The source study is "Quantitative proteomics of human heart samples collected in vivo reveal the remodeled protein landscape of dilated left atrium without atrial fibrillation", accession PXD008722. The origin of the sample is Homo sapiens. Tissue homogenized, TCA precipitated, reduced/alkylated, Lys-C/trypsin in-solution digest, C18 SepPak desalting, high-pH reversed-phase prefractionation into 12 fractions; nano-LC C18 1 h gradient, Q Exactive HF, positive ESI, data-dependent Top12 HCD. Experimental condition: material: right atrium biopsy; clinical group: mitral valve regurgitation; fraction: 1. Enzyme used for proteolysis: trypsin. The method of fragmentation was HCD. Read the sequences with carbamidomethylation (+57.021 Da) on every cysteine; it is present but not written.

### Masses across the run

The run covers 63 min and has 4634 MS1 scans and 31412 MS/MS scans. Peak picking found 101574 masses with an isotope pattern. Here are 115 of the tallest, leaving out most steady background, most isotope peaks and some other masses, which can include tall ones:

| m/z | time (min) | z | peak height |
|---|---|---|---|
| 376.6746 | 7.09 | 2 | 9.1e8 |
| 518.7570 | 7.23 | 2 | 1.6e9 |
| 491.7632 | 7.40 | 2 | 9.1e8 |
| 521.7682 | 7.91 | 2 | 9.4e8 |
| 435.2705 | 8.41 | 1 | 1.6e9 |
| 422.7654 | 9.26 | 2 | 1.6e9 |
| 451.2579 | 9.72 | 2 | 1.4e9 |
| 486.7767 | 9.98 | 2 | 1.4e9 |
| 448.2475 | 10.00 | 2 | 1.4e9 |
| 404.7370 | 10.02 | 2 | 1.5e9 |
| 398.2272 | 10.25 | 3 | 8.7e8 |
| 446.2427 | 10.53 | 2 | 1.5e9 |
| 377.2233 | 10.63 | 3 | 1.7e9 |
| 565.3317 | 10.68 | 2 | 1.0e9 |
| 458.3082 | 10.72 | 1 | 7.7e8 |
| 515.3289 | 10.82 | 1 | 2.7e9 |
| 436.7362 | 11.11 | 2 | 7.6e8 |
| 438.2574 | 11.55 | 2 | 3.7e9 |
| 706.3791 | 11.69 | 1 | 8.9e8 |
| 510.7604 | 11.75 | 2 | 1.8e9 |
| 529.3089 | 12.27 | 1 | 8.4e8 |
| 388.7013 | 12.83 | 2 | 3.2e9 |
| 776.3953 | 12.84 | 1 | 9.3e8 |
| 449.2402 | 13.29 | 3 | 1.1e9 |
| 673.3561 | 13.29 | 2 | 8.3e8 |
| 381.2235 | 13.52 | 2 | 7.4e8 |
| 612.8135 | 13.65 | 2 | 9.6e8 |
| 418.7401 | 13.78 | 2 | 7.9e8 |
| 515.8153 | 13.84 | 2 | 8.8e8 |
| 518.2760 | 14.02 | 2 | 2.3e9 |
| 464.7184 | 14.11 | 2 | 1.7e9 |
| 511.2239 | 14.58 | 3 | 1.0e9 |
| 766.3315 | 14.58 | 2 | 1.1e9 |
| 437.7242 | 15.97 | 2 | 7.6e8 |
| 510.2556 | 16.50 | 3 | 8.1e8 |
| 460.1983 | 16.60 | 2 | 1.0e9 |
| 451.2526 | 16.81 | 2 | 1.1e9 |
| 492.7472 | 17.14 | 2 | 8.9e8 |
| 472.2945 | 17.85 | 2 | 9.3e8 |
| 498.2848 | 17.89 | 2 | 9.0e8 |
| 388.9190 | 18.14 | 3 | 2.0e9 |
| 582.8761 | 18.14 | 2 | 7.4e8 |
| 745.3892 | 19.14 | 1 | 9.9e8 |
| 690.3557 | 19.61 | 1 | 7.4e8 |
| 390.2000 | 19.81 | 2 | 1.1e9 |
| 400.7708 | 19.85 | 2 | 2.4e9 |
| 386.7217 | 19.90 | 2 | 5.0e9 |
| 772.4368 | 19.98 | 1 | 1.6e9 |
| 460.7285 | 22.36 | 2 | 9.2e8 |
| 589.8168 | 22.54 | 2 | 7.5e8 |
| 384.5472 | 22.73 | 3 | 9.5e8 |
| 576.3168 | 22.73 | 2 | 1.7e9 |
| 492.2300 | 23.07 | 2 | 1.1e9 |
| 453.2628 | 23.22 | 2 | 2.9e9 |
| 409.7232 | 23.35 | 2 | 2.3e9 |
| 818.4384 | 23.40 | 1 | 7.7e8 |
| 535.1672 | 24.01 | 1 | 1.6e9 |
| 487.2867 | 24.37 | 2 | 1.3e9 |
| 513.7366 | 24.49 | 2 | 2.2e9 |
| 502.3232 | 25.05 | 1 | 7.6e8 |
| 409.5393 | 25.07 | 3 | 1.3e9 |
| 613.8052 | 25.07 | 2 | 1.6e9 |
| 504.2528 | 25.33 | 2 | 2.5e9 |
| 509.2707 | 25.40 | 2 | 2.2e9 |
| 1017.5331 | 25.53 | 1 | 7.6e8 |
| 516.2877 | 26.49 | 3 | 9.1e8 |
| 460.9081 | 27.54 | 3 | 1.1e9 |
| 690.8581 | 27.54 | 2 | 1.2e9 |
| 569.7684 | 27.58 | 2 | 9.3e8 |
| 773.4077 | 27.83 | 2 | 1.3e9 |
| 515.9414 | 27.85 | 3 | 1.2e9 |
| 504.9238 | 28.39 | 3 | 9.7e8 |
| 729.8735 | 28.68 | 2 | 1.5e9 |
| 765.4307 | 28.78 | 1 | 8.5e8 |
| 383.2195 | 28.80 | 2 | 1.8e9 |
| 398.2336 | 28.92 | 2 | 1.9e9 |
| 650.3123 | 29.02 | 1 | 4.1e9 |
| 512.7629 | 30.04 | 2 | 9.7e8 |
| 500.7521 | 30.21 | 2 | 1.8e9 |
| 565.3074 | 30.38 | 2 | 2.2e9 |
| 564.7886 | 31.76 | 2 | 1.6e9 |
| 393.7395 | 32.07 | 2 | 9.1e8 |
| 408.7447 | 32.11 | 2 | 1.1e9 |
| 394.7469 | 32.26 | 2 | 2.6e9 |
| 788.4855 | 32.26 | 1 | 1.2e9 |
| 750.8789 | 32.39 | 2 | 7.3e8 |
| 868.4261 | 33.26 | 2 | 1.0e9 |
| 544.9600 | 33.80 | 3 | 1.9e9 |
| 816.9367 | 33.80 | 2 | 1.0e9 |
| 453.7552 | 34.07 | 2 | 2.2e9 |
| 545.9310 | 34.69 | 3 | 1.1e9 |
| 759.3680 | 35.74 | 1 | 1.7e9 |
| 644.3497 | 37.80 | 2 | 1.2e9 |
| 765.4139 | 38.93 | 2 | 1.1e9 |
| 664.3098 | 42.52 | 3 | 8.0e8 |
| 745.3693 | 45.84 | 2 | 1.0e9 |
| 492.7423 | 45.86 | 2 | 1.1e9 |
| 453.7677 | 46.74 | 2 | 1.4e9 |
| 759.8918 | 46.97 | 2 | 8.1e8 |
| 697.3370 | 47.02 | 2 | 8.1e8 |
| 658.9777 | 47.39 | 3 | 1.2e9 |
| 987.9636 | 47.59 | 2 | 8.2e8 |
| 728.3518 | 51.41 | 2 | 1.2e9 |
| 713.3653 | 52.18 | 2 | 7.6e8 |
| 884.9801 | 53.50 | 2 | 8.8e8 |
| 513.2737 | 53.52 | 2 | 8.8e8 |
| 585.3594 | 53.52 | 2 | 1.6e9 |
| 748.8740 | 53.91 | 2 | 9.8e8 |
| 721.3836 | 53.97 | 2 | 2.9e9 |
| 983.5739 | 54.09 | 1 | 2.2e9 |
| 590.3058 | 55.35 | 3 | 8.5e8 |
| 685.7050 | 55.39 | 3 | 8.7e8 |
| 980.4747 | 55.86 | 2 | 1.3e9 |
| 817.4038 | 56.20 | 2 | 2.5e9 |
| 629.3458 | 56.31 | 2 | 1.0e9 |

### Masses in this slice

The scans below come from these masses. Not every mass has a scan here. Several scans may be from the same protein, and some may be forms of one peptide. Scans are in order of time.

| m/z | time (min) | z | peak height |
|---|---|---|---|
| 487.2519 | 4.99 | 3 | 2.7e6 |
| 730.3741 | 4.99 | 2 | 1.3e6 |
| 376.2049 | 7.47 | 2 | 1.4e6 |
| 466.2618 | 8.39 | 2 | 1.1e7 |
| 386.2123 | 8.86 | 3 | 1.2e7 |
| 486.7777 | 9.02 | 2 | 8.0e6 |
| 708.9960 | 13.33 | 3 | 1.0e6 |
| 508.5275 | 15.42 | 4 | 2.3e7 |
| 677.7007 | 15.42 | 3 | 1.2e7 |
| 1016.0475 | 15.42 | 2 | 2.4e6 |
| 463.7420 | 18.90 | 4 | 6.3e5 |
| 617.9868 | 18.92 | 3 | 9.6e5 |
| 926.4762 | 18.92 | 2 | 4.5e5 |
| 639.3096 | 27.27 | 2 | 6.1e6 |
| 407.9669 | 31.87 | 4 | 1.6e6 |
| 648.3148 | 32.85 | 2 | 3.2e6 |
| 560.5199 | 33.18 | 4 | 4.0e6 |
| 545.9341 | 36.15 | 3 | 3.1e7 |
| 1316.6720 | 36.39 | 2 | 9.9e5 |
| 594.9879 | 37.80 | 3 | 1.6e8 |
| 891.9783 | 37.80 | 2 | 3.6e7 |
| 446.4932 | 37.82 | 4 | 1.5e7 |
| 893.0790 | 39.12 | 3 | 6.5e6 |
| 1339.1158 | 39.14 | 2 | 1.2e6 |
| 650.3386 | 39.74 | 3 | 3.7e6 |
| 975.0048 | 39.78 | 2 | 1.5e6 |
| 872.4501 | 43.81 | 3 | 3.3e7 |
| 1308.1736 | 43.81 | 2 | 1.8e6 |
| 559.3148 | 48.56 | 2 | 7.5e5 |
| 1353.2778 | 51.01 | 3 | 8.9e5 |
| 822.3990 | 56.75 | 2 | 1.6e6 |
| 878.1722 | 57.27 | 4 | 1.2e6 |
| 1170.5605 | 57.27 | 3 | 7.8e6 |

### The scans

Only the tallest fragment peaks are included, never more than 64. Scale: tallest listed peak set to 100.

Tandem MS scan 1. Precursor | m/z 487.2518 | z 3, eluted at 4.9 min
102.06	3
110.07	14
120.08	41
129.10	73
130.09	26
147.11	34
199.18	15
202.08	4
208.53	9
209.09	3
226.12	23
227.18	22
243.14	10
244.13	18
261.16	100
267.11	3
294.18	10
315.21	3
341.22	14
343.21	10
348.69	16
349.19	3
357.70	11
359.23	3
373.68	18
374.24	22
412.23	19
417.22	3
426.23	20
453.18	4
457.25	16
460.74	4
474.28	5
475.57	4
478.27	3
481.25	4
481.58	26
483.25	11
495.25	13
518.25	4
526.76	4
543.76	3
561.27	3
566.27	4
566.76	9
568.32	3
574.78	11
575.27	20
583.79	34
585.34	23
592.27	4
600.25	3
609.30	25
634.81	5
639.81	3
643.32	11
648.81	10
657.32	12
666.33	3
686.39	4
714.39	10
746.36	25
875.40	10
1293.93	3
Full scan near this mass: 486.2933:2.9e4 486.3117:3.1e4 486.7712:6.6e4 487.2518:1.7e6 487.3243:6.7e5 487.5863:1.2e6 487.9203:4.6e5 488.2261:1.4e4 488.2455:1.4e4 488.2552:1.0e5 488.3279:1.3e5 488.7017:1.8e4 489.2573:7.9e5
Proposed sequence: RSVNKEHNSNFK
Confidence in the match: almost certain
Source protein: Beta-sarcoglycan (SGCB, Q16585)
Peak annotations:
102.06: imm(E)
110.07: imm(H)
120.08: imm(F)
129.10: y(1)-H2O
130.09: y(1)-NH3
147.11: y(1)
202.08: int(NS)
243.14: int(NK)
267.11: int(EH)
294.18: y(2)
315.21: a(3)
343.21: b(3)
348.69: b(6)-H2O++
357.70: b(6)++
373.68: y(6)++
417.22: b(7)-H2O++
426.23: b(7)++
453.18: int(HNSN)
457.25: b(4)
481.25: precursor-H2O+++
481.58: precursor-NH3+++
483.25: b(8)++
495.25: y(4)
518.25: b(9)-NH3++
526.76: b(9)++
568.32: b(5)-NH3
574.78: b(10)-H2O++
575.27: b(10)-NH3++
583.79: b(10)++
585.34: b(5)
592.27: y(5)-NH3
609.30: y(5)
643.32: y(11)-H2O++
648.81: b(11)-NH3++
657.32: b(11)++
686.39: a(6)
714.39: b(6)
746.36: y(6)
875.40: y(7)

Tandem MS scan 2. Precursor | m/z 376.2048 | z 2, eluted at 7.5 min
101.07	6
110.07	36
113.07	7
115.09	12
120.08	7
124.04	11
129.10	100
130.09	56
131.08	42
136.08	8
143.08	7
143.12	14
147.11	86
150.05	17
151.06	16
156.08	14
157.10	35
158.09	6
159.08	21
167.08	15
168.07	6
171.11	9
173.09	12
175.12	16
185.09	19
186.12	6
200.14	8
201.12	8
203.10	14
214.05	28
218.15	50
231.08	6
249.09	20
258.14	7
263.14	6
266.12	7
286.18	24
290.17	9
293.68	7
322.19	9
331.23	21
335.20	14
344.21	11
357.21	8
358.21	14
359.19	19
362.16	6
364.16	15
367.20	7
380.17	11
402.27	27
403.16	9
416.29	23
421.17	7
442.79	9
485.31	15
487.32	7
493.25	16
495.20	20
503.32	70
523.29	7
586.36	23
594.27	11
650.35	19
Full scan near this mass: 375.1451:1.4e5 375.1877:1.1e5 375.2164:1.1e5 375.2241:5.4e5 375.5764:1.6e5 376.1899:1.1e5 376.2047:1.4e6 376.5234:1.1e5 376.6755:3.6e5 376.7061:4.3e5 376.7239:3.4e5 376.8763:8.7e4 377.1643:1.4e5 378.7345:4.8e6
Proposed sequence: TM[+15.9949]TALAK
Confidence in the match: almost certain
Source protein: cAMP-dependent protein kinase type I-beta regulatory subunit (PRKAR1B, P31321)
Peak annotations:
129.10: y(1)-H2O
130.09: y(1)-NH3
147.11: y(1)
185.09: b(2)-CH4SO
200.14: y(2)-H2O
201.12: y(2)-NH3
218.15: y(2)
231.08: b(2)-H2O
249.09: b(2)
286.18: int(TAL)
331.23: y(3)
344.21: precursor-CH4SO++
357.21: int(TALA)
367.20: precursor-H2O++
402.27: y(4)
403.16: b(4)-H2O
421.17: b(4)
485.31: y(5)-H2O
503.32: y(5)
586.36: y(6)-CH4SO
650.35: y(6)

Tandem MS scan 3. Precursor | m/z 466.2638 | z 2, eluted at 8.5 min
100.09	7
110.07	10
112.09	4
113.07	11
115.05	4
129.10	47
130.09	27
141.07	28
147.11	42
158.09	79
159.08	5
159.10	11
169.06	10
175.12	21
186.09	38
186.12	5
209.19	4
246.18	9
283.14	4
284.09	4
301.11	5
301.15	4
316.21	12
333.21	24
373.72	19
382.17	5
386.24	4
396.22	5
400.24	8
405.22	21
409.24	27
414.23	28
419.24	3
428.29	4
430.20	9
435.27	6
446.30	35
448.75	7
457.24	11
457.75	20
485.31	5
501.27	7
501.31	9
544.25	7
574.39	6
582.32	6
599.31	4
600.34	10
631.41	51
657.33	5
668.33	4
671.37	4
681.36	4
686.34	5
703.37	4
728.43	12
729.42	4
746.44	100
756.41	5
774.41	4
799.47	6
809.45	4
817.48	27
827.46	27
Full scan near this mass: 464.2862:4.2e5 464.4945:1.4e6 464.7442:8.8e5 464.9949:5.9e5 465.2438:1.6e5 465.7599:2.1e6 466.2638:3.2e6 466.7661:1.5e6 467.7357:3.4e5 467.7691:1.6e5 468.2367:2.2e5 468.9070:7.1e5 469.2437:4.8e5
Proposed sequence: NADGKLSVK
Confidence in the match: almost certain
Source protein: Costars family protein ABRACL (ABRACL, Q9P1F3)
Peak annotations:
129.10: y(1)-H2O
130.09: y(1)-NH3
147.11: y(1)
158.09: a(2)
169.06: b(2)-NH3
186.09: b(2)
186.12: int(GK)
246.18: y(2)
284.09: b(3)-NH3
301.11: b(3)
301.15: int(DGK)
316.21: y(6)++
333.21: y(3)
373.72: y(7)++
386.24: int(GKLS)
400.24: y(8)-H2O++
409.24: y(8)++
414.23: int(DGKL)
428.29: y(4)-H2O
446.30: y(4)
457.75: precursor-NH3++
574.39: y(5)
599.31: b(6)
631.41: y(6)
668.33: b(7)-H2O
686.34: b(7)
728.43: y(7)-H2O
729.42: y(7)-NH3
746.44: y(7)
799.47: y(8)-H2O
817.48: y(8)

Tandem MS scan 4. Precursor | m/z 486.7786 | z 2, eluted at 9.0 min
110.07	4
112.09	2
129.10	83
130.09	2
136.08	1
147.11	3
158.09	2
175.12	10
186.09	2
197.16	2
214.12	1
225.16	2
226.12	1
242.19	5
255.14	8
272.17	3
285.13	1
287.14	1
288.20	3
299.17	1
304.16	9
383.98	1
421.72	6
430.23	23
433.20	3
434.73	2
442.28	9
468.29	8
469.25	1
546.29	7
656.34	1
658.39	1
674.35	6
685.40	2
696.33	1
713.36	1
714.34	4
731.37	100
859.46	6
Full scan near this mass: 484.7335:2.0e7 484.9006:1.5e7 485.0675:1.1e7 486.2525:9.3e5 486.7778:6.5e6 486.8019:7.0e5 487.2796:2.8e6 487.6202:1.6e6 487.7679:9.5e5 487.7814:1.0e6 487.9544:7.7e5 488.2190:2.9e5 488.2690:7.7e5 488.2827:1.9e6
Proposed sequence: LKGQLEER
Confidence in the match: almost certain
Source protein: Isoform 4 of Leucine-rich repeat flightless-interacting protein 1 (LRRFIP1, Q32MZ4-4)
Peak annotations:
112.09: imm(R-NH3)
158.09: y(1)-NH3
175.12: y(1)
186.09: int(GQ)
225.16: b(2)-NH3
242.19: b(2)
287.14: y(2)-NH3
299.17: int(GQL)
304.16: y(2)
421.72: y(7)-NH3++
430.23: y(7)++
433.20: y(3)
546.29: y(4)
656.34: y(5)-H2O
674.35: y(5)
713.36: y(6)-H2O
714.34: y(6)-NH3
731.37: y(6)
859.46: y(7)

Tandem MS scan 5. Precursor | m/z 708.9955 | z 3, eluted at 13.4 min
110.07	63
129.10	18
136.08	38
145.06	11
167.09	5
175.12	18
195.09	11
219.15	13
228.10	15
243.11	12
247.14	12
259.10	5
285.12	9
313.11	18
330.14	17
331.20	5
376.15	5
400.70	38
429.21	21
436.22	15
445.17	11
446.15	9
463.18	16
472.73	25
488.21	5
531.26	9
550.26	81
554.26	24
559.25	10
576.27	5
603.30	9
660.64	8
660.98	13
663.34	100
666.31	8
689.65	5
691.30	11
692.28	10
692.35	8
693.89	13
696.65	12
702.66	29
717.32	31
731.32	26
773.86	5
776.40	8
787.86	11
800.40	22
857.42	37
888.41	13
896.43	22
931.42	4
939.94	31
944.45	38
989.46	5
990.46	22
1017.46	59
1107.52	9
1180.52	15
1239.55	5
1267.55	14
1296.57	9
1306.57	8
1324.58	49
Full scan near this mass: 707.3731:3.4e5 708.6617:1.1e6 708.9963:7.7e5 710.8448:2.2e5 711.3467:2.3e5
Proposed sequence: GSTSGSRAPSEYSGHLNSSSR picked at isotope +1
Confidence in the match: almost certain
Source protein: Isoform 4 of Leucine-rich repeat flightless-interacting protein 1 (LRRFIP1, Q32MZ4-4)
Peak annotations:
110.07: imm(H)
136.08: imm(Y)
145.06: b(2)
167.09: int(GH-CO)
175.12: y(1)
195.09: int(GH)
228.10: b(3)-H2O
376.15: int(NSSS)
400.70: y(7)++
429.21: y(8)++
436.22: y(4)
472.73: y(9)++
550.26: y(5)
554.26: y(10)++
660.64: y(19)+++
660.98: y(19)+++ isotope
663.34: y(6)
689.65: y(20)+++
702.66: precursor-H2O+++
731.32: b(15)++
787.86: b(16)++
800.40: y(7)
857.42: y(8)
888.41: b(10)
896.43: y(17)++
931.42: y(18)-NH3++
939.94: y(18)++
944.45: y(9)
989.46: a(11)
990.46: y(19)++
1017.46: b(11)
1107.52: y(10)
1180.52: b(12)
1239.55: a(13)
1267.55: b(13)
1306.57: b(14)-H2O
1324.58: b(14)

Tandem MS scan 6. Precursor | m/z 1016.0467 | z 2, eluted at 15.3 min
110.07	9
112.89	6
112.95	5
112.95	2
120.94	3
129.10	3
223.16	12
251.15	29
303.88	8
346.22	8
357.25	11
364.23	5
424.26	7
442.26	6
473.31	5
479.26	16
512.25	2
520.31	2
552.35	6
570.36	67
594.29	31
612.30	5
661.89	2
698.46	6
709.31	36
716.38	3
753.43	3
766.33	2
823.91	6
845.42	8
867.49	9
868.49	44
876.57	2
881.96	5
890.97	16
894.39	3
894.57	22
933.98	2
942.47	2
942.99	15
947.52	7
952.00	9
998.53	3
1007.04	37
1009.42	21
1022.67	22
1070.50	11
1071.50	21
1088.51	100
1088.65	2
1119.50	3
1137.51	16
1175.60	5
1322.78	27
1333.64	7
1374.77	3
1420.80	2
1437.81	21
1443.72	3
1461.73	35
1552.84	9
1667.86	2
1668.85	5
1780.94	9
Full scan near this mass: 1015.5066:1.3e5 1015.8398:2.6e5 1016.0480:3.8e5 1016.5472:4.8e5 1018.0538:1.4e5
Proposed sequence: HLLDDN[+0.9840]GQDKPVKPPTKK
Confidence in the match: almost certain
Source protein: Calpastatin (CAST, P20810)
Peak annotations:
110.07: imm(H)
129.10: y(1)-H2O
223.16: a(2)
251.15: b(2)
346.22: b(3)-H2O
364.23: b(3)
424.26: int(KPPT)
473.31: y(4)
479.26: b(4)
552.35: y(5)-H2O
570.36: y(5)
594.29: b(5)
661.89: y(12)++
698.46: y(6)
709.31: b(6)
766.33: b(7)
876.57: y(8)-H2O
881.96: y(16)-H2O++
890.97: y(16)++
894.39: b(8)
894.57: y(8)
933.98: b(17)-H2O++
942.99: b(17)++
947.52: y(17)++
1007.04: precursor-H2O++
1009.42: b(9)
1022.67: y(9)
1119.50: b(10)-H2O
1137.51: b(10)
1322.78: y(12)
1333.64: b(12)
1437.81: y(13)
1443.72: b(13)-H2O
1461.73: b(13)
1552.84: y(14)
1667.86: y(15)
1780.94: y(16)

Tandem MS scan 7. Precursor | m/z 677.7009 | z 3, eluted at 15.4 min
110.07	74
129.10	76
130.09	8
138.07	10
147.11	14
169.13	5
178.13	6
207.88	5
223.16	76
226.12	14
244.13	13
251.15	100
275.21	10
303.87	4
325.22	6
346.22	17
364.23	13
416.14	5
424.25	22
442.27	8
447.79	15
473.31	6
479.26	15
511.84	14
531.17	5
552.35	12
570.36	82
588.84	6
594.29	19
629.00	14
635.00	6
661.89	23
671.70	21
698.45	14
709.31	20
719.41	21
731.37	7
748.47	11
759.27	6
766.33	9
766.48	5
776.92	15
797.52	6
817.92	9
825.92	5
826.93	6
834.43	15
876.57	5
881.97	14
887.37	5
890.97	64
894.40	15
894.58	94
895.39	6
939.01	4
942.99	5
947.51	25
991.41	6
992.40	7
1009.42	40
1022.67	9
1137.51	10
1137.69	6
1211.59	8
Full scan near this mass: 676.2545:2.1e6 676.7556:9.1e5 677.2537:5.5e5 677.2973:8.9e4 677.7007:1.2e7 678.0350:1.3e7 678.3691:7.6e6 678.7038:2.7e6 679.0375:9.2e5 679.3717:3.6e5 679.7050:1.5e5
Same neutral mass as scan 6, at another charge and at about the same time. Shared peaks include that scan's y(4), y(5), y(6), y(8), y(9), y(12)++, y(16)++ and y(17)++.
Proposed sequence: HLLDDN[+0.9840]GQDKPVKPPTKK
Confidence in the match: almost certain
Source protein: Calpastatin (CAST, P20810)
Peak annotations:
110.07: imm(H)
129.10: y(1)-H2O
130.09: y(1)-NH3
147.11: y(1)
223.16: a(2)
244.13: int(DK)
251.15: b(2)
275.21: y(2)
325.22: int(KPV)
346.22: b(3)-H2O
364.23: b(3)
416.14: int(DN[+0.9840]GQ)
424.25: int(KPPT)
447.79: y(8)++
473.31: y(4)
479.26: b(4)
511.84: y(9)++
552.35: y(5)-H2O
570.36: y(5)
594.29: b(5)
661.89: y(12)++
671.70: precursor-H2O+++
698.45: y(6)
709.31: b(6)
719.41: y(13)++
731.37: b(13)++
766.33: b(7)
776.92: y(14)++
797.52: y(7)
825.92: y(15)-NH3++
834.43: y(15)++
876.57: y(8)-H2O
881.97: y(16)-H2O++
890.97: y(16)++
894.58: y(8)
939.01: y(17)-NH3++
942.99: b(17)++
947.51: y(17)++
991.41: b(9)-H2O
992.40: b(9)-NH3
1009.42: b(9)
1022.67: y(9)
1137.51: b(10)
1137.69: y(10)

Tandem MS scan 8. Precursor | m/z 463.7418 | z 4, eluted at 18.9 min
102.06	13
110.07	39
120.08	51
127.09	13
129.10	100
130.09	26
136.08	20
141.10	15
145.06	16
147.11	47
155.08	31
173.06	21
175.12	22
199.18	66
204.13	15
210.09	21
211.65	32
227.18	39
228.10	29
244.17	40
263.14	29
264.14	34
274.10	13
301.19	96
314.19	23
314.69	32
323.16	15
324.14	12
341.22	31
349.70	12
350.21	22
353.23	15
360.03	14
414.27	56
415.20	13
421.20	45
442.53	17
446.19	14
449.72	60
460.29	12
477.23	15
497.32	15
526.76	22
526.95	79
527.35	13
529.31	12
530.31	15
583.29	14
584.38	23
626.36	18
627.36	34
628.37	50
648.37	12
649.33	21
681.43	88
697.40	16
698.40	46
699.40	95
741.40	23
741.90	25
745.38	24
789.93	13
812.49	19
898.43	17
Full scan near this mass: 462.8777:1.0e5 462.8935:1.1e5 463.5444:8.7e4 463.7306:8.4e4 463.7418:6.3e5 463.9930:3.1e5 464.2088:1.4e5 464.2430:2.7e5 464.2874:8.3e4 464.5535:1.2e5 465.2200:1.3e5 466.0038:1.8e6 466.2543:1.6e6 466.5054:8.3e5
Proposed sequence: DGTPGEKGEKGDPGLIGPK
Confidence in the match: almost certain
Source protein: Adiponectin (ADIPOQ, Q15848)
Peak annotations:
102.06: imm(E)
129.10: y(1)-H2O
130.09: y(1)-NH3
145.06: a(2)
147.11: y(1)
173.06: b(2)
244.17: y(2)
274.10: b(3)
301.19: y(3)
341.22: y(7)++
414.27: y(4)
442.53: b(14)+++
526.95: y(16)+++
527.35: y(5)
584.38: y(6)
648.37: y(13)++
681.43: y(7)
741.40: y(15)++
741.90: y(15)++ isotope
789.93: y(16)++

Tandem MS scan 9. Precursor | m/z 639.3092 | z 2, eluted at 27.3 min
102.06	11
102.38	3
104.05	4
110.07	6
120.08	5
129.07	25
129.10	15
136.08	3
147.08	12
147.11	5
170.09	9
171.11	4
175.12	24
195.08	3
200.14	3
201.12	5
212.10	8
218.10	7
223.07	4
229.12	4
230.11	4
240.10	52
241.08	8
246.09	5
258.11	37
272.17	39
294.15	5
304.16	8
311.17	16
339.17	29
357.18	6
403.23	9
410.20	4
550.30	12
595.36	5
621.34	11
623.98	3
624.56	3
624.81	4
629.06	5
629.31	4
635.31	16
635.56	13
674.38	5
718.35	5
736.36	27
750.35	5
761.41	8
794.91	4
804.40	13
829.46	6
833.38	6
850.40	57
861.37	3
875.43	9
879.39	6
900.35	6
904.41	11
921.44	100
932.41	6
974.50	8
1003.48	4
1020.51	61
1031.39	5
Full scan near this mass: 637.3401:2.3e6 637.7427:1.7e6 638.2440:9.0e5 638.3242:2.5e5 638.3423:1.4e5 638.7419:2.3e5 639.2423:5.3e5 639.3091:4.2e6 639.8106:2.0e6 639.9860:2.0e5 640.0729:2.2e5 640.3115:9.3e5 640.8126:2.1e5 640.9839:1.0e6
Proposed sequence: EQVANS[+27.9949]AFVER
Confidence in the match: highly likely
Source protein: Heat shock protein HSP 90-beta (HSP90AB1, P08238) (or a close relative)
Peak annotations:
102.06: a(1)
120.08: imm(F)
171.11: int(VA)
175.12: y(1)
201.12: int(VE-CO)
229.12: int(VE)
230.11: a(2)
240.10: b(2)-H2O
241.08: b(2)-NH3
258.11: b(2)
304.16: y(2)
311.17: y(5)++
339.17: b(3)-H2O
357.18: b(3)
403.23: y(3)
410.20: b(4)-H2O
550.30: y(4)
621.34: y(5)
718.35: y(6)-H2O
736.36: y(6)
833.38: y(7)-NH3
850.40: y(7)
904.41: y(8)-NH3
921.44: y(8)
1003.48: y(9)-NH3
1020.51: y(9)

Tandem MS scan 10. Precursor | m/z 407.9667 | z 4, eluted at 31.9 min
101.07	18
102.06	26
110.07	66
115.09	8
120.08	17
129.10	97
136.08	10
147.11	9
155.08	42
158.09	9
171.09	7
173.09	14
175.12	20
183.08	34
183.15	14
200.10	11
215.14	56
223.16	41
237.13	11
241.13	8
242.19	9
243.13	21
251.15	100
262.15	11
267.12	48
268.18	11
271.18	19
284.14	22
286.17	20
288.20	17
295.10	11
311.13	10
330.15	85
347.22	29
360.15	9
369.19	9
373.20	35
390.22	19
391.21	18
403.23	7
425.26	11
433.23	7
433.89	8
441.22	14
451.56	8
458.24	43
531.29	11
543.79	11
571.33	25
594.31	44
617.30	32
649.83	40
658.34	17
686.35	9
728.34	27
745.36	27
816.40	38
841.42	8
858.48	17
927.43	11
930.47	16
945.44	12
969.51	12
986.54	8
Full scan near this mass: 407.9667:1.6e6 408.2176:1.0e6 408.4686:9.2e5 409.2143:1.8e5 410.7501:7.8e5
Proposed sequence: no confident match

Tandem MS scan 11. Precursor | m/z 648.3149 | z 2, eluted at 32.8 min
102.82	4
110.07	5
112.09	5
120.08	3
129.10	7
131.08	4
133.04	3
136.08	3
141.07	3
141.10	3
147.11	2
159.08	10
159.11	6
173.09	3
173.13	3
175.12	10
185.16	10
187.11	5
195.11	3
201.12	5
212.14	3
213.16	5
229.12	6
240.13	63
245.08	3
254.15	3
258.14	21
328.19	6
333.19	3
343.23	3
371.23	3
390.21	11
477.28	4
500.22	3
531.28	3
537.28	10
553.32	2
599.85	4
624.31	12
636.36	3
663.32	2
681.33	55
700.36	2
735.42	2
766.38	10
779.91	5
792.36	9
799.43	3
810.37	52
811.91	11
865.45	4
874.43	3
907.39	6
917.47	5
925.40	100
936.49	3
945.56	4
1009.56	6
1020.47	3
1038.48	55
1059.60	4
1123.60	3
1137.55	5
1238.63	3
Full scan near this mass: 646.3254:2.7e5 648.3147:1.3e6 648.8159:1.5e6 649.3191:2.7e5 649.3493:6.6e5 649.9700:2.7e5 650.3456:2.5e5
Proposed sequence: ASVLDEGSFGGTR
Confidence in the match: almost certain
Source protein: Isoform 4 of Leucine-rich repeat flightless-interacting protein 1 (LRRFIP1, Q32MZ4-4)
Peak annotations:
112.09: imm(R-NH3)
120.08: imm(F)
131.08: a(2)
141.07: b(2)-H2O
159.08: b(2)
159.11: int(SV-CO)
175.12: y(1)
185.16: int(VL-CO)
187.11: int(SV)
201.12: int(LD-CO)
213.16: int(VL)
229.12: int(LD)
240.13: b(3)-H2O
245.08: int(DE)
258.14: b(3)
328.19: int(VLD)
333.19: y(3)
343.23: a(4)
371.23: b(4)
390.21: y(4)
537.28: y(5)
624.31: y(6)
663.32: y(7)-H2O
681.33: y(7)
792.36: y(8)-H2O
810.37: y(8)
907.39: y(9)-H2O
925.40: y(9)
1020.47: b(11)
1038.48: y(10)
1137.55: y(11)

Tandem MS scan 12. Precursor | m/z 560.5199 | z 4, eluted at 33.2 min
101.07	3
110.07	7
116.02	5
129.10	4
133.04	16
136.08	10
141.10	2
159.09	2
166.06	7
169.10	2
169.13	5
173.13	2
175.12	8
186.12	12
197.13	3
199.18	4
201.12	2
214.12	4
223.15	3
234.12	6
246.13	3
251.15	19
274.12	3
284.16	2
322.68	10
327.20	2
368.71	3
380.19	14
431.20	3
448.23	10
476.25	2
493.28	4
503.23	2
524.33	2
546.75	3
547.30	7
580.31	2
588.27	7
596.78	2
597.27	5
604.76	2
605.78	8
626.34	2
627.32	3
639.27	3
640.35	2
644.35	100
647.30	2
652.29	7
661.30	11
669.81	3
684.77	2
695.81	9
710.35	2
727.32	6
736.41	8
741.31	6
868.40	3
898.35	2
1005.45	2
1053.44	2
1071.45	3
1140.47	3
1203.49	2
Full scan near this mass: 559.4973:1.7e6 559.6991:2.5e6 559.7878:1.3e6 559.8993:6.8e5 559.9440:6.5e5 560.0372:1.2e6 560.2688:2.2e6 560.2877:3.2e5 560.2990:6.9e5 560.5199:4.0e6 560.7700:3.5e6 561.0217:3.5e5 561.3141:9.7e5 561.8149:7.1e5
Proposed sequence: IHEISCGAHSTQCIPVSWR picked at isotope +1
Confidence in the match: almost certain
Source protein: Very low-density lipoprotein receptor (VLDLR, P98155)
Peak annotations:
101.07: imm(Q)
110.07: imm(H)
133.04: imm(C(cam))
159.09: imm(W)
169.13: int(PV-CO)
173.13: int(IS-CO)
175.12: y(1)
197.13: int(PV)
201.12: int(IS)
223.15: a(2)
246.13: int(SW-CO)
251.15: b(2)
274.12: int(SW)
284.16: int(PVS)
322.68: y(5)++
380.19: b(3)
431.20: y(3)-NH3
448.23: y(3)
493.28: b(4)
503.23: b(9)++
546.75: b(10)++
547.30: y(4)
580.31: b(5)
588.27: b(11)-H2O++
597.27: b(11)++
626.34: y(5)-H2O
627.32: y(5)-NH3
644.35: y(5)
652.29: b(12)-H2O++
661.30: b(12)++
741.31: b(13)++
868.40: b(8)
1005.45: b(9)

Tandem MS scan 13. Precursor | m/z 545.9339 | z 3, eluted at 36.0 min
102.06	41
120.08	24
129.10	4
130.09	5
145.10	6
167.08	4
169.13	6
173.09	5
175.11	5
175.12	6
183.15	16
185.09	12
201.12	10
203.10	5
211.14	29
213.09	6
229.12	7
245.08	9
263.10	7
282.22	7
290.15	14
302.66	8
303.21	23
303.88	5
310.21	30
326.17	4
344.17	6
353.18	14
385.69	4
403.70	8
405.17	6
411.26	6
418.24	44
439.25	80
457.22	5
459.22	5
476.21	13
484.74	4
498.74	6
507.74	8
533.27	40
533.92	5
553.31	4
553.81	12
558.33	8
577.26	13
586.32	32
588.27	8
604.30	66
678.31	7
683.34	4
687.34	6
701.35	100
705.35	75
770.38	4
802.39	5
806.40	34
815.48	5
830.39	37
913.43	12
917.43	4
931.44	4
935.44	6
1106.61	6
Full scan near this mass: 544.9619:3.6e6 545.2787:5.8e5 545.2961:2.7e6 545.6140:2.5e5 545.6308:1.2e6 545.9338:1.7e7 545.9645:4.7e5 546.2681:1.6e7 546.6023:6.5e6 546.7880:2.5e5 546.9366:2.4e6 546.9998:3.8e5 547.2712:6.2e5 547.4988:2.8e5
Proposed sequence: no reliable match

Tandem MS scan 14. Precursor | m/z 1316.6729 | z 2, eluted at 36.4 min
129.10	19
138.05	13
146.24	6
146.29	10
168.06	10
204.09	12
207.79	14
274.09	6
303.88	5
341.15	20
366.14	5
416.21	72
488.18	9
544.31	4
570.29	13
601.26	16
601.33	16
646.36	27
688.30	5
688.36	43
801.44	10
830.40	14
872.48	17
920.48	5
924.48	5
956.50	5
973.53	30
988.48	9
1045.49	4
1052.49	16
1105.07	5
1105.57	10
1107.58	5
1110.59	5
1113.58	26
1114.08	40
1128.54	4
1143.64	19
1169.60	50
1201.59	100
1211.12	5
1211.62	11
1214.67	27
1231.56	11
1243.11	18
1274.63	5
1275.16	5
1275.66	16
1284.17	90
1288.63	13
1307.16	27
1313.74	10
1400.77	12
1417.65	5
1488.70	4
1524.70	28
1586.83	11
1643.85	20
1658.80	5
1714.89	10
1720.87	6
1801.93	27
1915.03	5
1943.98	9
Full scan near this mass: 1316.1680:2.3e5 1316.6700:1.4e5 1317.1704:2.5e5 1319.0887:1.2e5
Proposed sequence: TKPQDM[+15.9949]ISAGGESVAGITAISGKPGDK picked at isotope +1
Confidence in the match: almost certain
Source protein: Calpastatin (CAST, P20810)
Peak annotations:
129.10: y(1)-H2O
341.15: int(PQD)
416.21: y(4)
488.18: int(PQDM[+15.9949])
544.31: y(5)
570.29: b(5)
601.26: int(PQDM[+15.9949]I)
601.33: y(6)
688.30: int(PQDM[+15.9949]IS)
688.36: y(7)
801.44: y(8)
830.40: b(7)
872.48: y(9)
924.48: b(9)-CH4SO
956.50: y(10)-NH3
973.53: y(10)
988.48: b(9)
1045.49: b(10)
1143.64: y(12)
1169.60: y(25)-CH4SO++
1201.59: y(25)++
1214.67: y(13)
1231.56: b(12)
1243.11: b(26)++
1284.17: precursor-CH4SO++
1307.16: precursor-H2O++
1313.74: y(14)
1400.77: y(15)
1417.65: b(14)
1488.70: b(15)
1586.83: y(17)
1643.85: y(18)
1658.80: b(17)
1714.89: y(19)
1801.93: y(20)
1915.03: y(21)
1943.98: b(20)

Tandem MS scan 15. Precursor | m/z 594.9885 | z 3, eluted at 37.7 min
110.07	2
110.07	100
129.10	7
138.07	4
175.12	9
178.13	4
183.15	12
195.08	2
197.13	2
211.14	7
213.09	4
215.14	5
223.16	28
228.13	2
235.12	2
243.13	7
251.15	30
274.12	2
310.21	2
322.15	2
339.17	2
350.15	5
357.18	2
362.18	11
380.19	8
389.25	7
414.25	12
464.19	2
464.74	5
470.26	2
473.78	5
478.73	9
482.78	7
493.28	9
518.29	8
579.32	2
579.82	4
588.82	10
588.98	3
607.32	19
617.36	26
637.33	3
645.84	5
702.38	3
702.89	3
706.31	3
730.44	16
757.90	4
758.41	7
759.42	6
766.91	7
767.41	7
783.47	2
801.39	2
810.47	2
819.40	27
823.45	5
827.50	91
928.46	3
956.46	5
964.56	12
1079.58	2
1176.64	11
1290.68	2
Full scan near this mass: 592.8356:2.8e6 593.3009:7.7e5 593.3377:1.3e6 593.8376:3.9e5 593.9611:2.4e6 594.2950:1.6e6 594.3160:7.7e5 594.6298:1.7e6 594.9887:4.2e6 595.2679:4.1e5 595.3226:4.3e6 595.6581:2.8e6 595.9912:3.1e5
Proposed sequence: HLEINPDHPIVETLR
Confidence in the match: almost certain
Source protein: Heat shock protein HSP 90-beta (HSP90AB1, P08238)
Peak annotations:
110.07: imm(H)
175.12: y(1)
183.15: int(PI-CO)
197.13: int(TL-H2O)
211.14: int(PI)
213.09: int(PD)
215.14: int(TL)
223.16: a(2)
228.13: int(IN)
235.12: int(HP)
243.13: int(LE)
251.15: b(2)
310.21: int(PIV)
339.17: int(EIN-H2O)
350.15: int(PDH)
357.18: int(EIN)
362.18: b(3)-H2O
380.19: b(3)
389.25: y(3)
414.25: y(7)++
464.19: int(NPDH)
470.26: int(LEIN)
473.78: y(8)-H2O++
478.73: b(8)++
482.78: y(8)++
493.28: b(4)
518.29: y(4)
579.32: a(5)
579.82: y(10)-H2O++
588.82: y(10)++
588.98: precursor-H2O+++
607.32: b(5)
617.36: y(5)
637.33: y(11)-NH3++
645.84: y(11)++
702.38: y(12)++
702.89: y(12)++ isotope
730.44: y(6)
757.90: y(13)-H2O++
758.41: y(13)-H2O++ isotope
766.91: y(13)++
767.41: y(13)++ isotope
801.39: b(7)-H2O
810.47: y(7)-NH3
819.40: b(7)
823.45: y(14)++
827.50: y(7)
928.46: a(8)
956.46: b(8)
964.56: y(8)
1079.58: y(9)
1176.64: y(10)
1290.68: y(11)

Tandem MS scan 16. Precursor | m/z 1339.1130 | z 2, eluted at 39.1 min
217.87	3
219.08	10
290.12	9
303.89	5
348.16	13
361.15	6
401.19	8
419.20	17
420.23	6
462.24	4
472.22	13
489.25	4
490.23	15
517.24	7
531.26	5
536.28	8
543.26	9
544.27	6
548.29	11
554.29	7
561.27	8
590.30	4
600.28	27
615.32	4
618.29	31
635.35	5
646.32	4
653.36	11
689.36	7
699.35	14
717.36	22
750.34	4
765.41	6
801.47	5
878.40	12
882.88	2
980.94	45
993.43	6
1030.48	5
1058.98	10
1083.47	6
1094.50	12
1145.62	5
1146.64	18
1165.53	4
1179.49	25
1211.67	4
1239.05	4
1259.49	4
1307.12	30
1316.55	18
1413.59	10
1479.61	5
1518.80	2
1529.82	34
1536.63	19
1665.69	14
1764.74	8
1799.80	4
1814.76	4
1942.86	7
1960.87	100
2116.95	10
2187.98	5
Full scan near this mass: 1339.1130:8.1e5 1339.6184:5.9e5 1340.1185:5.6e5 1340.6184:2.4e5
Proposed sequence: SIM[+15.9949]AAAGVPVVEGYHGEDQSDQCLK
Confidence in the match: almost certain
Source protein: Methylcrotonoyl-CoA carboxylase subunit alpha, mitochondrial (MCCC1, Q96RQ3)
Peak annotations:
219.08: int(M[+15.9949]A)
290.12: int(M[+15.9949]AA)
348.16: b(3)
361.15: int(M[+15.9949]AAA)
401.19: b(4)-H2O
419.20: b(4)
420.23: y(3)
462.24: a(5)
472.22: b(5)-H2O
490.23: b(5)
531.26: y(4)-NH3
543.26: b(6)-H2O
548.29: y(4)
554.29: b(7)-CH4SO
561.27: b(6)
590.30: a(7)
600.28: b(7)-H2O
618.29: b(7)
653.36: b(8)-CH4SO
689.36: a(8)
699.35: b(8)-H2O
717.36: b(8)
750.34: y(6)
878.40: y(7)
882.88: y(15)++
980.94: y(17)++
993.43: y(8)
1030.48: y(18)++
1058.98: y(19)++
1094.50: y(20)++
1165.53: y(22)++
1179.49: y(10)
1239.05: y(23)++
1307.12: precursor-CH4SO++
1316.55: y(11)
1479.61: y(12)
1536.63: y(13)
1665.69: y(14)
1764.74: y(15)
1942.86: y(17)-H2O
1960.87: y(17)
2116.95: y(19)
2187.98: y(20)

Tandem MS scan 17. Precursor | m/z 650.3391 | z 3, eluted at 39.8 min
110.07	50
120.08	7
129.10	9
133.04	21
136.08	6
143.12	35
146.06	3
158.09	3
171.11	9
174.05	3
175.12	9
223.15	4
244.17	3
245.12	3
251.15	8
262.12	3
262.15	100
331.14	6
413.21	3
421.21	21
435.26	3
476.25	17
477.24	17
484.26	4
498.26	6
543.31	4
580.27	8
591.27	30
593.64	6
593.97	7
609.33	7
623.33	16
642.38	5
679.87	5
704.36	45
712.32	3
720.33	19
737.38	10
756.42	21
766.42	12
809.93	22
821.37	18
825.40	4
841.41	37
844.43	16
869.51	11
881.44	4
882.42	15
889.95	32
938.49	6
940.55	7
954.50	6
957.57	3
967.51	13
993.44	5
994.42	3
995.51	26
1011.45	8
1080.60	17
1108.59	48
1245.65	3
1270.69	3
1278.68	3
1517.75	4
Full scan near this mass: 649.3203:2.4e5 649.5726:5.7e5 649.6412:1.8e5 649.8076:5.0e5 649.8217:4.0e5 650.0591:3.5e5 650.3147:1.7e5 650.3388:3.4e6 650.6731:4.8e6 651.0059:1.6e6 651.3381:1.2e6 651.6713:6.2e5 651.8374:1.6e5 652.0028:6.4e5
Proposed sequence: GLCSPRPNILHLDVDSR
Confidence in the match: almost certain
Source protein: Integrin alpha-7 (ITGA7, Q13683)
Peak annotations:
110.07: imm(H)
133.04: imm(C(cam))
143.12: a(2)
158.09: y(1)-NH3
171.11: b(2)
175.12: y(1)
223.15: int(LH-CO)
245.12: y(2)-NH3
251.15: int(LH)
262.15: y(2)
331.14: b(3)
421.21: y(7)++
476.25: y(4)
498.26: b(9)++
591.27: y(5)
593.64: y(15)+++
593.97: y(15)+++ isotope
623.33: b(11)++
679.87: b(12)++
704.36: y(6)
737.38: b(13)++
766.42: y(13)++
809.93: y(14)++
841.41: y(7)
844.43: b(15)++
881.44: y(15)-NH3++
882.42: b(8)
889.95: y(15)++
954.50: y(8)
967.51: a(9)
995.51: b(9)
1080.60: a(10)
1108.59: b(10)
1245.65: b(11)
1278.68: y(11)

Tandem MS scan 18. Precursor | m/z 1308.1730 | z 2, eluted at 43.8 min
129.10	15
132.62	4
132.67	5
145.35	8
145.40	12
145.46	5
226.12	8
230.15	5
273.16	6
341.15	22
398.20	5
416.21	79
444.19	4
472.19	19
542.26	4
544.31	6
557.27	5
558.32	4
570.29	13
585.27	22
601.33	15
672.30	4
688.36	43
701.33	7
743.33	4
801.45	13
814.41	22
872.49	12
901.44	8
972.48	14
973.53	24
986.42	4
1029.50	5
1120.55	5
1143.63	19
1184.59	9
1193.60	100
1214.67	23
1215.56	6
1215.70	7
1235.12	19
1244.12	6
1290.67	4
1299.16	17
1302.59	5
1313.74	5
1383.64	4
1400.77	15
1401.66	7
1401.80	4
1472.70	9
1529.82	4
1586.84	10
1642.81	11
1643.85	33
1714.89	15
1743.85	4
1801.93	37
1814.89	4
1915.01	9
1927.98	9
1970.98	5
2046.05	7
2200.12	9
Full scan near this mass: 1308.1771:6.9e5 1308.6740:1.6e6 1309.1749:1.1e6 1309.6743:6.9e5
Proposed sequence: TKPQDMISAGGESVAGITAISGKPGDK
Confidence in the match: almost certain
Source protein: Calpastatin (CAST, P20810)
Peak annotations:
129.10: y(1)-H2O
226.12: int(PQ)
230.15: b(2)
273.16: int(SGK)
341.15: int(PQD)
398.20: y(4)-H2O
416.21: y(4)
472.19: int(PQDM)
544.31: y(5)
570.29: b(5)
585.27: int(PQDMI)
601.33: y(6)
672.30: int(PQDMIS)
688.36: y(7)
701.33: b(6)
801.45: y(8)
814.41: b(7)
872.49: y(9)
901.44: b(8)
972.48: b(9)
973.53: y(10)
1029.50: b(10)
1143.63: y(12)
1184.59: y(25)-H2O++
1193.60: y(25)++
1214.67: y(13)
1215.56: b(12)
1235.12: b(26)++
1299.16: precursor-H2O++
1302.59: b(13)
1313.74: y(14)
1383.64: b(14)-H2O
1400.77: y(15)
1401.66: b(14)
1472.70: b(15)
1529.82: y(16)
1586.84: y(17)
1642.81: b(17)
1643.85: y(18)
1714.89: y(19)
1743.85: b(18)
1801.93: y(20)
1814.89: b(19)
1915.01: y(21)
1927.98: b(20)
2046.05: y(22)
2200.12: b(23)

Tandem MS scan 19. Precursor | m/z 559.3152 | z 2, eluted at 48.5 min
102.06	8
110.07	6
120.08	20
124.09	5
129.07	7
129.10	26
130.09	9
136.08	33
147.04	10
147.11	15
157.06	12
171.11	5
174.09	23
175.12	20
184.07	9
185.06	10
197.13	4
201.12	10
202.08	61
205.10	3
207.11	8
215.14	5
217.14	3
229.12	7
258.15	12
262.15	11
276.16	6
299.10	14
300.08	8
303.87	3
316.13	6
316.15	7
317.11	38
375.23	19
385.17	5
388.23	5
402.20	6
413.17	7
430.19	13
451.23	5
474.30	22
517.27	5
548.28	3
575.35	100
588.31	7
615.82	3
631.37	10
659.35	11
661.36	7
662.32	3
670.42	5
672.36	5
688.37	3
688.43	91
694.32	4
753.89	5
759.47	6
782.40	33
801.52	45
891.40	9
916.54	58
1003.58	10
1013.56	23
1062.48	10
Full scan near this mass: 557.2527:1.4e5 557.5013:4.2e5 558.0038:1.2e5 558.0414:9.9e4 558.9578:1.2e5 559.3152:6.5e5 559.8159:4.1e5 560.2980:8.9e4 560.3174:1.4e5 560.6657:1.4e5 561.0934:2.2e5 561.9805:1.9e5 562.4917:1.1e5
Proposed sequence: NSDLLTVLSR
Confidence in the match: almost certain
Source protein: Protein furry homolog (FRY, Q5TBA9)
Peak annotations:
174.09: a(2)
175.12: y(1)
184.07: b(2)-H2O
185.06: b(2)-NH3
197.13: int(LT-H2O)
201.12: int(TV)
202.08: b(2)
215.14: int(LT)
229.12: int(DL)
262.15: y(2)
299.10: b(3)-H2O
300.08: b(3)-NH3
316.15: int(SDL)
317.11: b(3)
375.23: y(3)
402.20: a(4)
413.17: b(4)-NH3
430.19: b(4)
474.30: y(4)
575.35: y(5)
670.42: y(6)-H2O
688.43: y(6)
801.52: y(7)
916.54: y(8)
1003.58: y(9)

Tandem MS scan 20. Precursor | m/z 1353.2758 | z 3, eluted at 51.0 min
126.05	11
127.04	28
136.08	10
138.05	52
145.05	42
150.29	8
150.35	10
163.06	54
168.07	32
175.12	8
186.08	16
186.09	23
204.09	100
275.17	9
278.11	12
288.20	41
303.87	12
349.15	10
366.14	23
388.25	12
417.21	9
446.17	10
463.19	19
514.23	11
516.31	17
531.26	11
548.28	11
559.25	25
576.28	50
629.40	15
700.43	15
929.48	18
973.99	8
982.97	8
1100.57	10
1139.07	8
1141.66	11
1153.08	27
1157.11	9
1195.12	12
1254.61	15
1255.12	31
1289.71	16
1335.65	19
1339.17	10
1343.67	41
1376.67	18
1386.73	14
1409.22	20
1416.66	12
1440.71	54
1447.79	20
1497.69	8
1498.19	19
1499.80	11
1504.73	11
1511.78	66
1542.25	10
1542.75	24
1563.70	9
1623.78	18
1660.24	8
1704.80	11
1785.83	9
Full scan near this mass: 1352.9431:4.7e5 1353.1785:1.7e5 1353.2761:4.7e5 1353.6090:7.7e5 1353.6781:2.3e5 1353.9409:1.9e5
Proposed sequence: ANYNLPIMVTDSGKPPM[+15.9949]TN[+1378.4757]ITDLR picked at isotope +2
Confidence in the match: highly likely
Source protein: Cadherin-13 (CDH13, P55290)
Peak annotations:
136.08: imm(Y)
138.05: HexNAc fragment
168.07: HexNAc-2H2O
175.12: y(1)
186.08: HexNAc-H2O
186.09: b(2)
204.09: HexNAc
278.11: int(NY)
288.20: y(2)
349.15: b(3)
366.14: HexHexNAc
446.17: b(4)-NH3
463.19: b(4)
548.28: a(5)
559.25: b(5)-NH3
576.28: b(5)
1339.17: Y0++
1440.71: Y1++
1504.73: b(14)
1542.25: Y2++
1542.75: y(14)-H2O

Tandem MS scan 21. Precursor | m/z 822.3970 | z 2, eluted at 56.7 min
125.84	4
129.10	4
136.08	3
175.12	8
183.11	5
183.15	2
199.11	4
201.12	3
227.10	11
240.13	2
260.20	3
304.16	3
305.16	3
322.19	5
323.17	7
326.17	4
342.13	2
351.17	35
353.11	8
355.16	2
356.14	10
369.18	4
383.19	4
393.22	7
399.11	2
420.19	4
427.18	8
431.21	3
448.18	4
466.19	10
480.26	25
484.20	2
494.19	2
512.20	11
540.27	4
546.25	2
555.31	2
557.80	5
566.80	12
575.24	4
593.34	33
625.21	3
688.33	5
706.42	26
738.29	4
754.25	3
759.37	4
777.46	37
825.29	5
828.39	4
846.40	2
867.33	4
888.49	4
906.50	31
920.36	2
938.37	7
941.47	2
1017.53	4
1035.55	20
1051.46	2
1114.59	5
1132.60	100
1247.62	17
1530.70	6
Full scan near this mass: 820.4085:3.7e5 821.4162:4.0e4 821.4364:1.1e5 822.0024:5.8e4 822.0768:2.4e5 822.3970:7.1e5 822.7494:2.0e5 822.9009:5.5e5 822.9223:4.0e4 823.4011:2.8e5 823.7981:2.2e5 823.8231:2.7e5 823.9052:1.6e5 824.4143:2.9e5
Proposed sequence: no confident match

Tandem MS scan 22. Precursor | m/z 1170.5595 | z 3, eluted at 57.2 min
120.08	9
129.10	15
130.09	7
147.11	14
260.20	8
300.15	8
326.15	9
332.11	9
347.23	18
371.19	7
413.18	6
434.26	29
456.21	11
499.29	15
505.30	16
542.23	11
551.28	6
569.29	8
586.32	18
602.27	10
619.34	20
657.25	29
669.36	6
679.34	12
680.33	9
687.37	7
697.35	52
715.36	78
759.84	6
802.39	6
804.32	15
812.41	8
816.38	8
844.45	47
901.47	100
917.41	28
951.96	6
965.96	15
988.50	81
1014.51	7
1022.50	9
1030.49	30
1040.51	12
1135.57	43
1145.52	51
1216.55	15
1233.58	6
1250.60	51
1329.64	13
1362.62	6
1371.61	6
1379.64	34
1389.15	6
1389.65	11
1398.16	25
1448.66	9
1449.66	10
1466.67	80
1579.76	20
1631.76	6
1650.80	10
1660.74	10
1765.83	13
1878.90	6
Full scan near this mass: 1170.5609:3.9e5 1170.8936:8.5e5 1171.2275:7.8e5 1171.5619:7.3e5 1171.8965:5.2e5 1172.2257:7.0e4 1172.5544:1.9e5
Proposed sequence: ESKEQLPPMSEDFLLDALSEDFSGPQNASSLK
Confidence in the match: almost certain
Source protein: Calpastatin (CAST, P20810)
Peak annotations:
120.08: imm(F)
129.10: y(1)-H2O
130.09: y(1)-NH3
147.11: y(1)
260.20: y(2)
300.15: int(LDA)
326.15: int(PPM)
332.11: int(SED)
347.23: y(3)
371.19: int(EQL)
413.18: int(PPMS)
434.26: y(4)
456.21: b(4)-H2O
499.29: int(KEQL)
505.30: y(5)
542.23: int(PPMSE)
602.27: b(5)
619.34: y(6)
657.25: int(PPMSED)
687.37: a(6)
697.35: b(6)-H2O
715.36: b(6)
759.84: b(13)++
812.41: b(7)
816.38: b(14)++
844.45: y(8)
901.47: y(9)
965.96: b(17)++
988.50: y(10)
1022.50: b(18)++
1040.51: b(9)
1135.57: y(11)
1233.58: y(12)-NH3
1250.60: y(12)
1362.62: y(13)-NH3
1371.61: b(12)
1379.64: y(13)
1389.15: y(26)-H2O++
1389.65: y(26)-NH3++
1398.16: y(26)++
1448.66: y(14)-H2O
1449.66: y(14)-NH3
1466.67: y(14)
1579.76: y(15)
1631.76: b(14)
1650.80: y(16)
1765.83: y(17)
1878.90: y(18)

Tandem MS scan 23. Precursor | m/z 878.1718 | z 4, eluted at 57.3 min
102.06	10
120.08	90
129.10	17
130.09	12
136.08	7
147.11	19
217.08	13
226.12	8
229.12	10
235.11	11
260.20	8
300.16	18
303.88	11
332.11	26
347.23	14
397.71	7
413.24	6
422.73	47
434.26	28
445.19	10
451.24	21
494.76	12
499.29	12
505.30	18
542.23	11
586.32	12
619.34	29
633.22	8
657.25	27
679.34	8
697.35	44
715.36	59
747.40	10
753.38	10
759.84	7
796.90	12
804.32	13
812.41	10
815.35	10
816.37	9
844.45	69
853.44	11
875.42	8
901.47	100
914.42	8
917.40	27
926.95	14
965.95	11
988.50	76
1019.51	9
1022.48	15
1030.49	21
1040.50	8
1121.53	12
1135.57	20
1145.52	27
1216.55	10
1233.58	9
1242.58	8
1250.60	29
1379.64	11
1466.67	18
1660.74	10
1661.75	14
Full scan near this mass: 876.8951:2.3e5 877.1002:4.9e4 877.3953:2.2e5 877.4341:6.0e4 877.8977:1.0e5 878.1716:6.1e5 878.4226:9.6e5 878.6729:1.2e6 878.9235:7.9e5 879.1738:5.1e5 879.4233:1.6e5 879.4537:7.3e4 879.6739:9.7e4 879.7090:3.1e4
Same neutral mass as scan 22, in a different charge state and at about the same time. Shared peaks include scan 22's y(6), y(8), y(9), y(10), y(11), y(12), y(13) and y(14).
Proposed sequence: ESKEQLPPMSEDFLLDALSEDFSGPQNASSLK
Confidence in the match: almost certain
Source protein: Calpastatin (CAST, P20810)
Peak annotations:
102.06: a(1)
120.08: imm(F)
129.10: y(1)-H2O
130.09: y(1)-NH3
147.11: y(1)
217.08: b(2)
226.12: int(PQ)
229.12: int(LD)
235.11: int(FS)
260.20: y(2)
300.16: int(LDA)
332.11: int(SED)
347.23: y(3)
397.71: b(7)-H2O++
413.24: int(LLDA)
422.73: y(8)++
434.26: y(4)
445.19: int(LSED)
451.24: y(9)++
494.76: y(10)++
499.29: int(KEQL)
505.30: y(5)
542.23: int(PPMSE)
619.34: y(6)
657.25: int(PPMSED)
697.35: b(6)-H2O
715.36: b(6)
747.40: y(7)
759.84: b(13)++
812.41: b(7)
816.37: b(14)++
844.45: y(8)
901.47: y(9)
965.95: b(17)++
988.50: y(10)
1040.50: b(9)
1121.53: b(20)-H2O++
1135.57: y(11)
1233.58: y(12)-NH3
1250.60: y(12)
1379.64: y(13)
1466.67: y(14)

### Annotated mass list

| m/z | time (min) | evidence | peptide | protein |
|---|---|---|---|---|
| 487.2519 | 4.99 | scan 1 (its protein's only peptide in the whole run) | RSVNKEHNSNFK | SGCB (rests on one peptide) |
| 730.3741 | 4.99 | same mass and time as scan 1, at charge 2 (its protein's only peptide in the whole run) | RSVNKEHNSNFK | SGCB (rests on one peptide) |
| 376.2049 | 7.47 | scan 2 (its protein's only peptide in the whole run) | TM[+15.9949]TALAK | PRKAR1B (rests on one peptide) |
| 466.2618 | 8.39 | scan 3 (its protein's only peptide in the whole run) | NADGKLSVK | ABRACL (rests on one peptide) |
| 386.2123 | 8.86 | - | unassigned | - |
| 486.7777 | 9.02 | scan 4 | LKGQLEER | LRRFIP1 |
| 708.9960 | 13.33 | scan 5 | GSTSGSRAPSEYSGHLNSSSR picked at isotope +1 | LRRFIP1 |
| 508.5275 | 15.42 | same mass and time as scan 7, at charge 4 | HLLDDN[+0.9840]GQDKPVKPPTKK | CAST |
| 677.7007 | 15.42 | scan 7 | HLLDDN[+0.9840]GQDKPVKPPTKK | CAST |
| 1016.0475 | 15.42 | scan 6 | HLLDDN[+0.9840]GQDKPVKPPTKK | CAST |
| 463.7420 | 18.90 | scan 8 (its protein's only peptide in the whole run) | DGTPGEKGEKGDPGLIGPK | ADIPOQ (rests on one peptide) |
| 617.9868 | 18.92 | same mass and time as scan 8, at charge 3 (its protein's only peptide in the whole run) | DGTPGEKGEKGDPGLIGPK | ADIPOQ (rests on one peptide) |
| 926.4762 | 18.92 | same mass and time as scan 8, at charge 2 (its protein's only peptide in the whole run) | DGTPGEKGEKGDPGLIGPK | ADIPOQ (rests on one peptide) |
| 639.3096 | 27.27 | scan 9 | EQVANS[+27.9949]AFVER | HSP90AB1 (or a close relative) |
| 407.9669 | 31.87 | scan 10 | unassigned | - |
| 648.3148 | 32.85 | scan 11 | ASVLDEGSFGGTR | LRRFIP1 |
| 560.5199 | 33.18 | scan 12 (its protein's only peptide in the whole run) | IHEISCGAHSTQCIPVSWR picked at isotope +1 | VLDLR (rests on one peptide) |
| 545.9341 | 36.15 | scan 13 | unassigned | - |
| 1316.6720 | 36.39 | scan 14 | TKPQDM[+15.9949]ISAGGESVAGITAISGKPGDK picked at isotope +1 | CAST |
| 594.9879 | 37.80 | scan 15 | HLEINPDHPIVETLR | HSP90AB1 |
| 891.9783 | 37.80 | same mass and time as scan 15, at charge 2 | HLEINPDHPIVETLR | HSP90AB1 |
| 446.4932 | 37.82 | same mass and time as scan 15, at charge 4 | HLEINPDHPIVETLR | HSP90AB1 |
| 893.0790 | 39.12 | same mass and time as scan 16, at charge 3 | SIM[+15.9949]AAAGVPVVEGYHGEDQSDQCLK | MCCC1 |
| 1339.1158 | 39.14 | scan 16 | SIM[+15.9949]AAAGVPVVEGYHGEDQSDQCLK | MCCC1 |
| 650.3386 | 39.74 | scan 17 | GLCSPRPNILHLDVDSR | ITGA7 |
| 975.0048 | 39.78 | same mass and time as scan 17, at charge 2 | GLCSPRPNILHLDVDSR | ITGA7 |
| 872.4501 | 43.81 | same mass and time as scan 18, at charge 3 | TKPQDMISAGGESVAGITAISGKPGDK | CAST |
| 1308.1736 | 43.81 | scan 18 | TKPQDMISAGGESVAGITAISGKPGDK | CAST |
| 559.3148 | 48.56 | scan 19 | NSDLLTVLSR | FRY |
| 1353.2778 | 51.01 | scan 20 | ANYNLPIMVTDSGKPPM[+15.9949]TN[+1378.4757]ITDLR picked at isotope +2 | CDH13 |
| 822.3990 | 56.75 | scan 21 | unassigned | - |
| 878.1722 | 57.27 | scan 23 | ESKEQLPPMSEDFLLDALSEDFSGPQNASSLK | CAST |
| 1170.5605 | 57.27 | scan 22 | ESKEQLPPMSEDFLLDALSEDFSGPQNASSLK | CAST |

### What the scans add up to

- Scans 4, 5 and 11: 3 peptides of Isoform 4 of Leucine-rich repeat flightless-interacting protein 1 (LRRFIP1, Q32MZ4-4). These scans cover residues 164-176, 178-198 and 507-514 of its 640 residues.
- Scans 6, 7, 14, 18, 22 and 23: 3 peptides of Calpastatin (CAST, P20810). These scans cover residues 101-127, 498-529 and 620-637 of its 708 residues.
- Scans 9 and 15: 2 peptides of Heat shock protein HSP 90-beta (HSP90AB1, P08238). These scans cover residues 492-502 and 625-639 of its 724 residues. 1 of the peptides could also come from a close relative.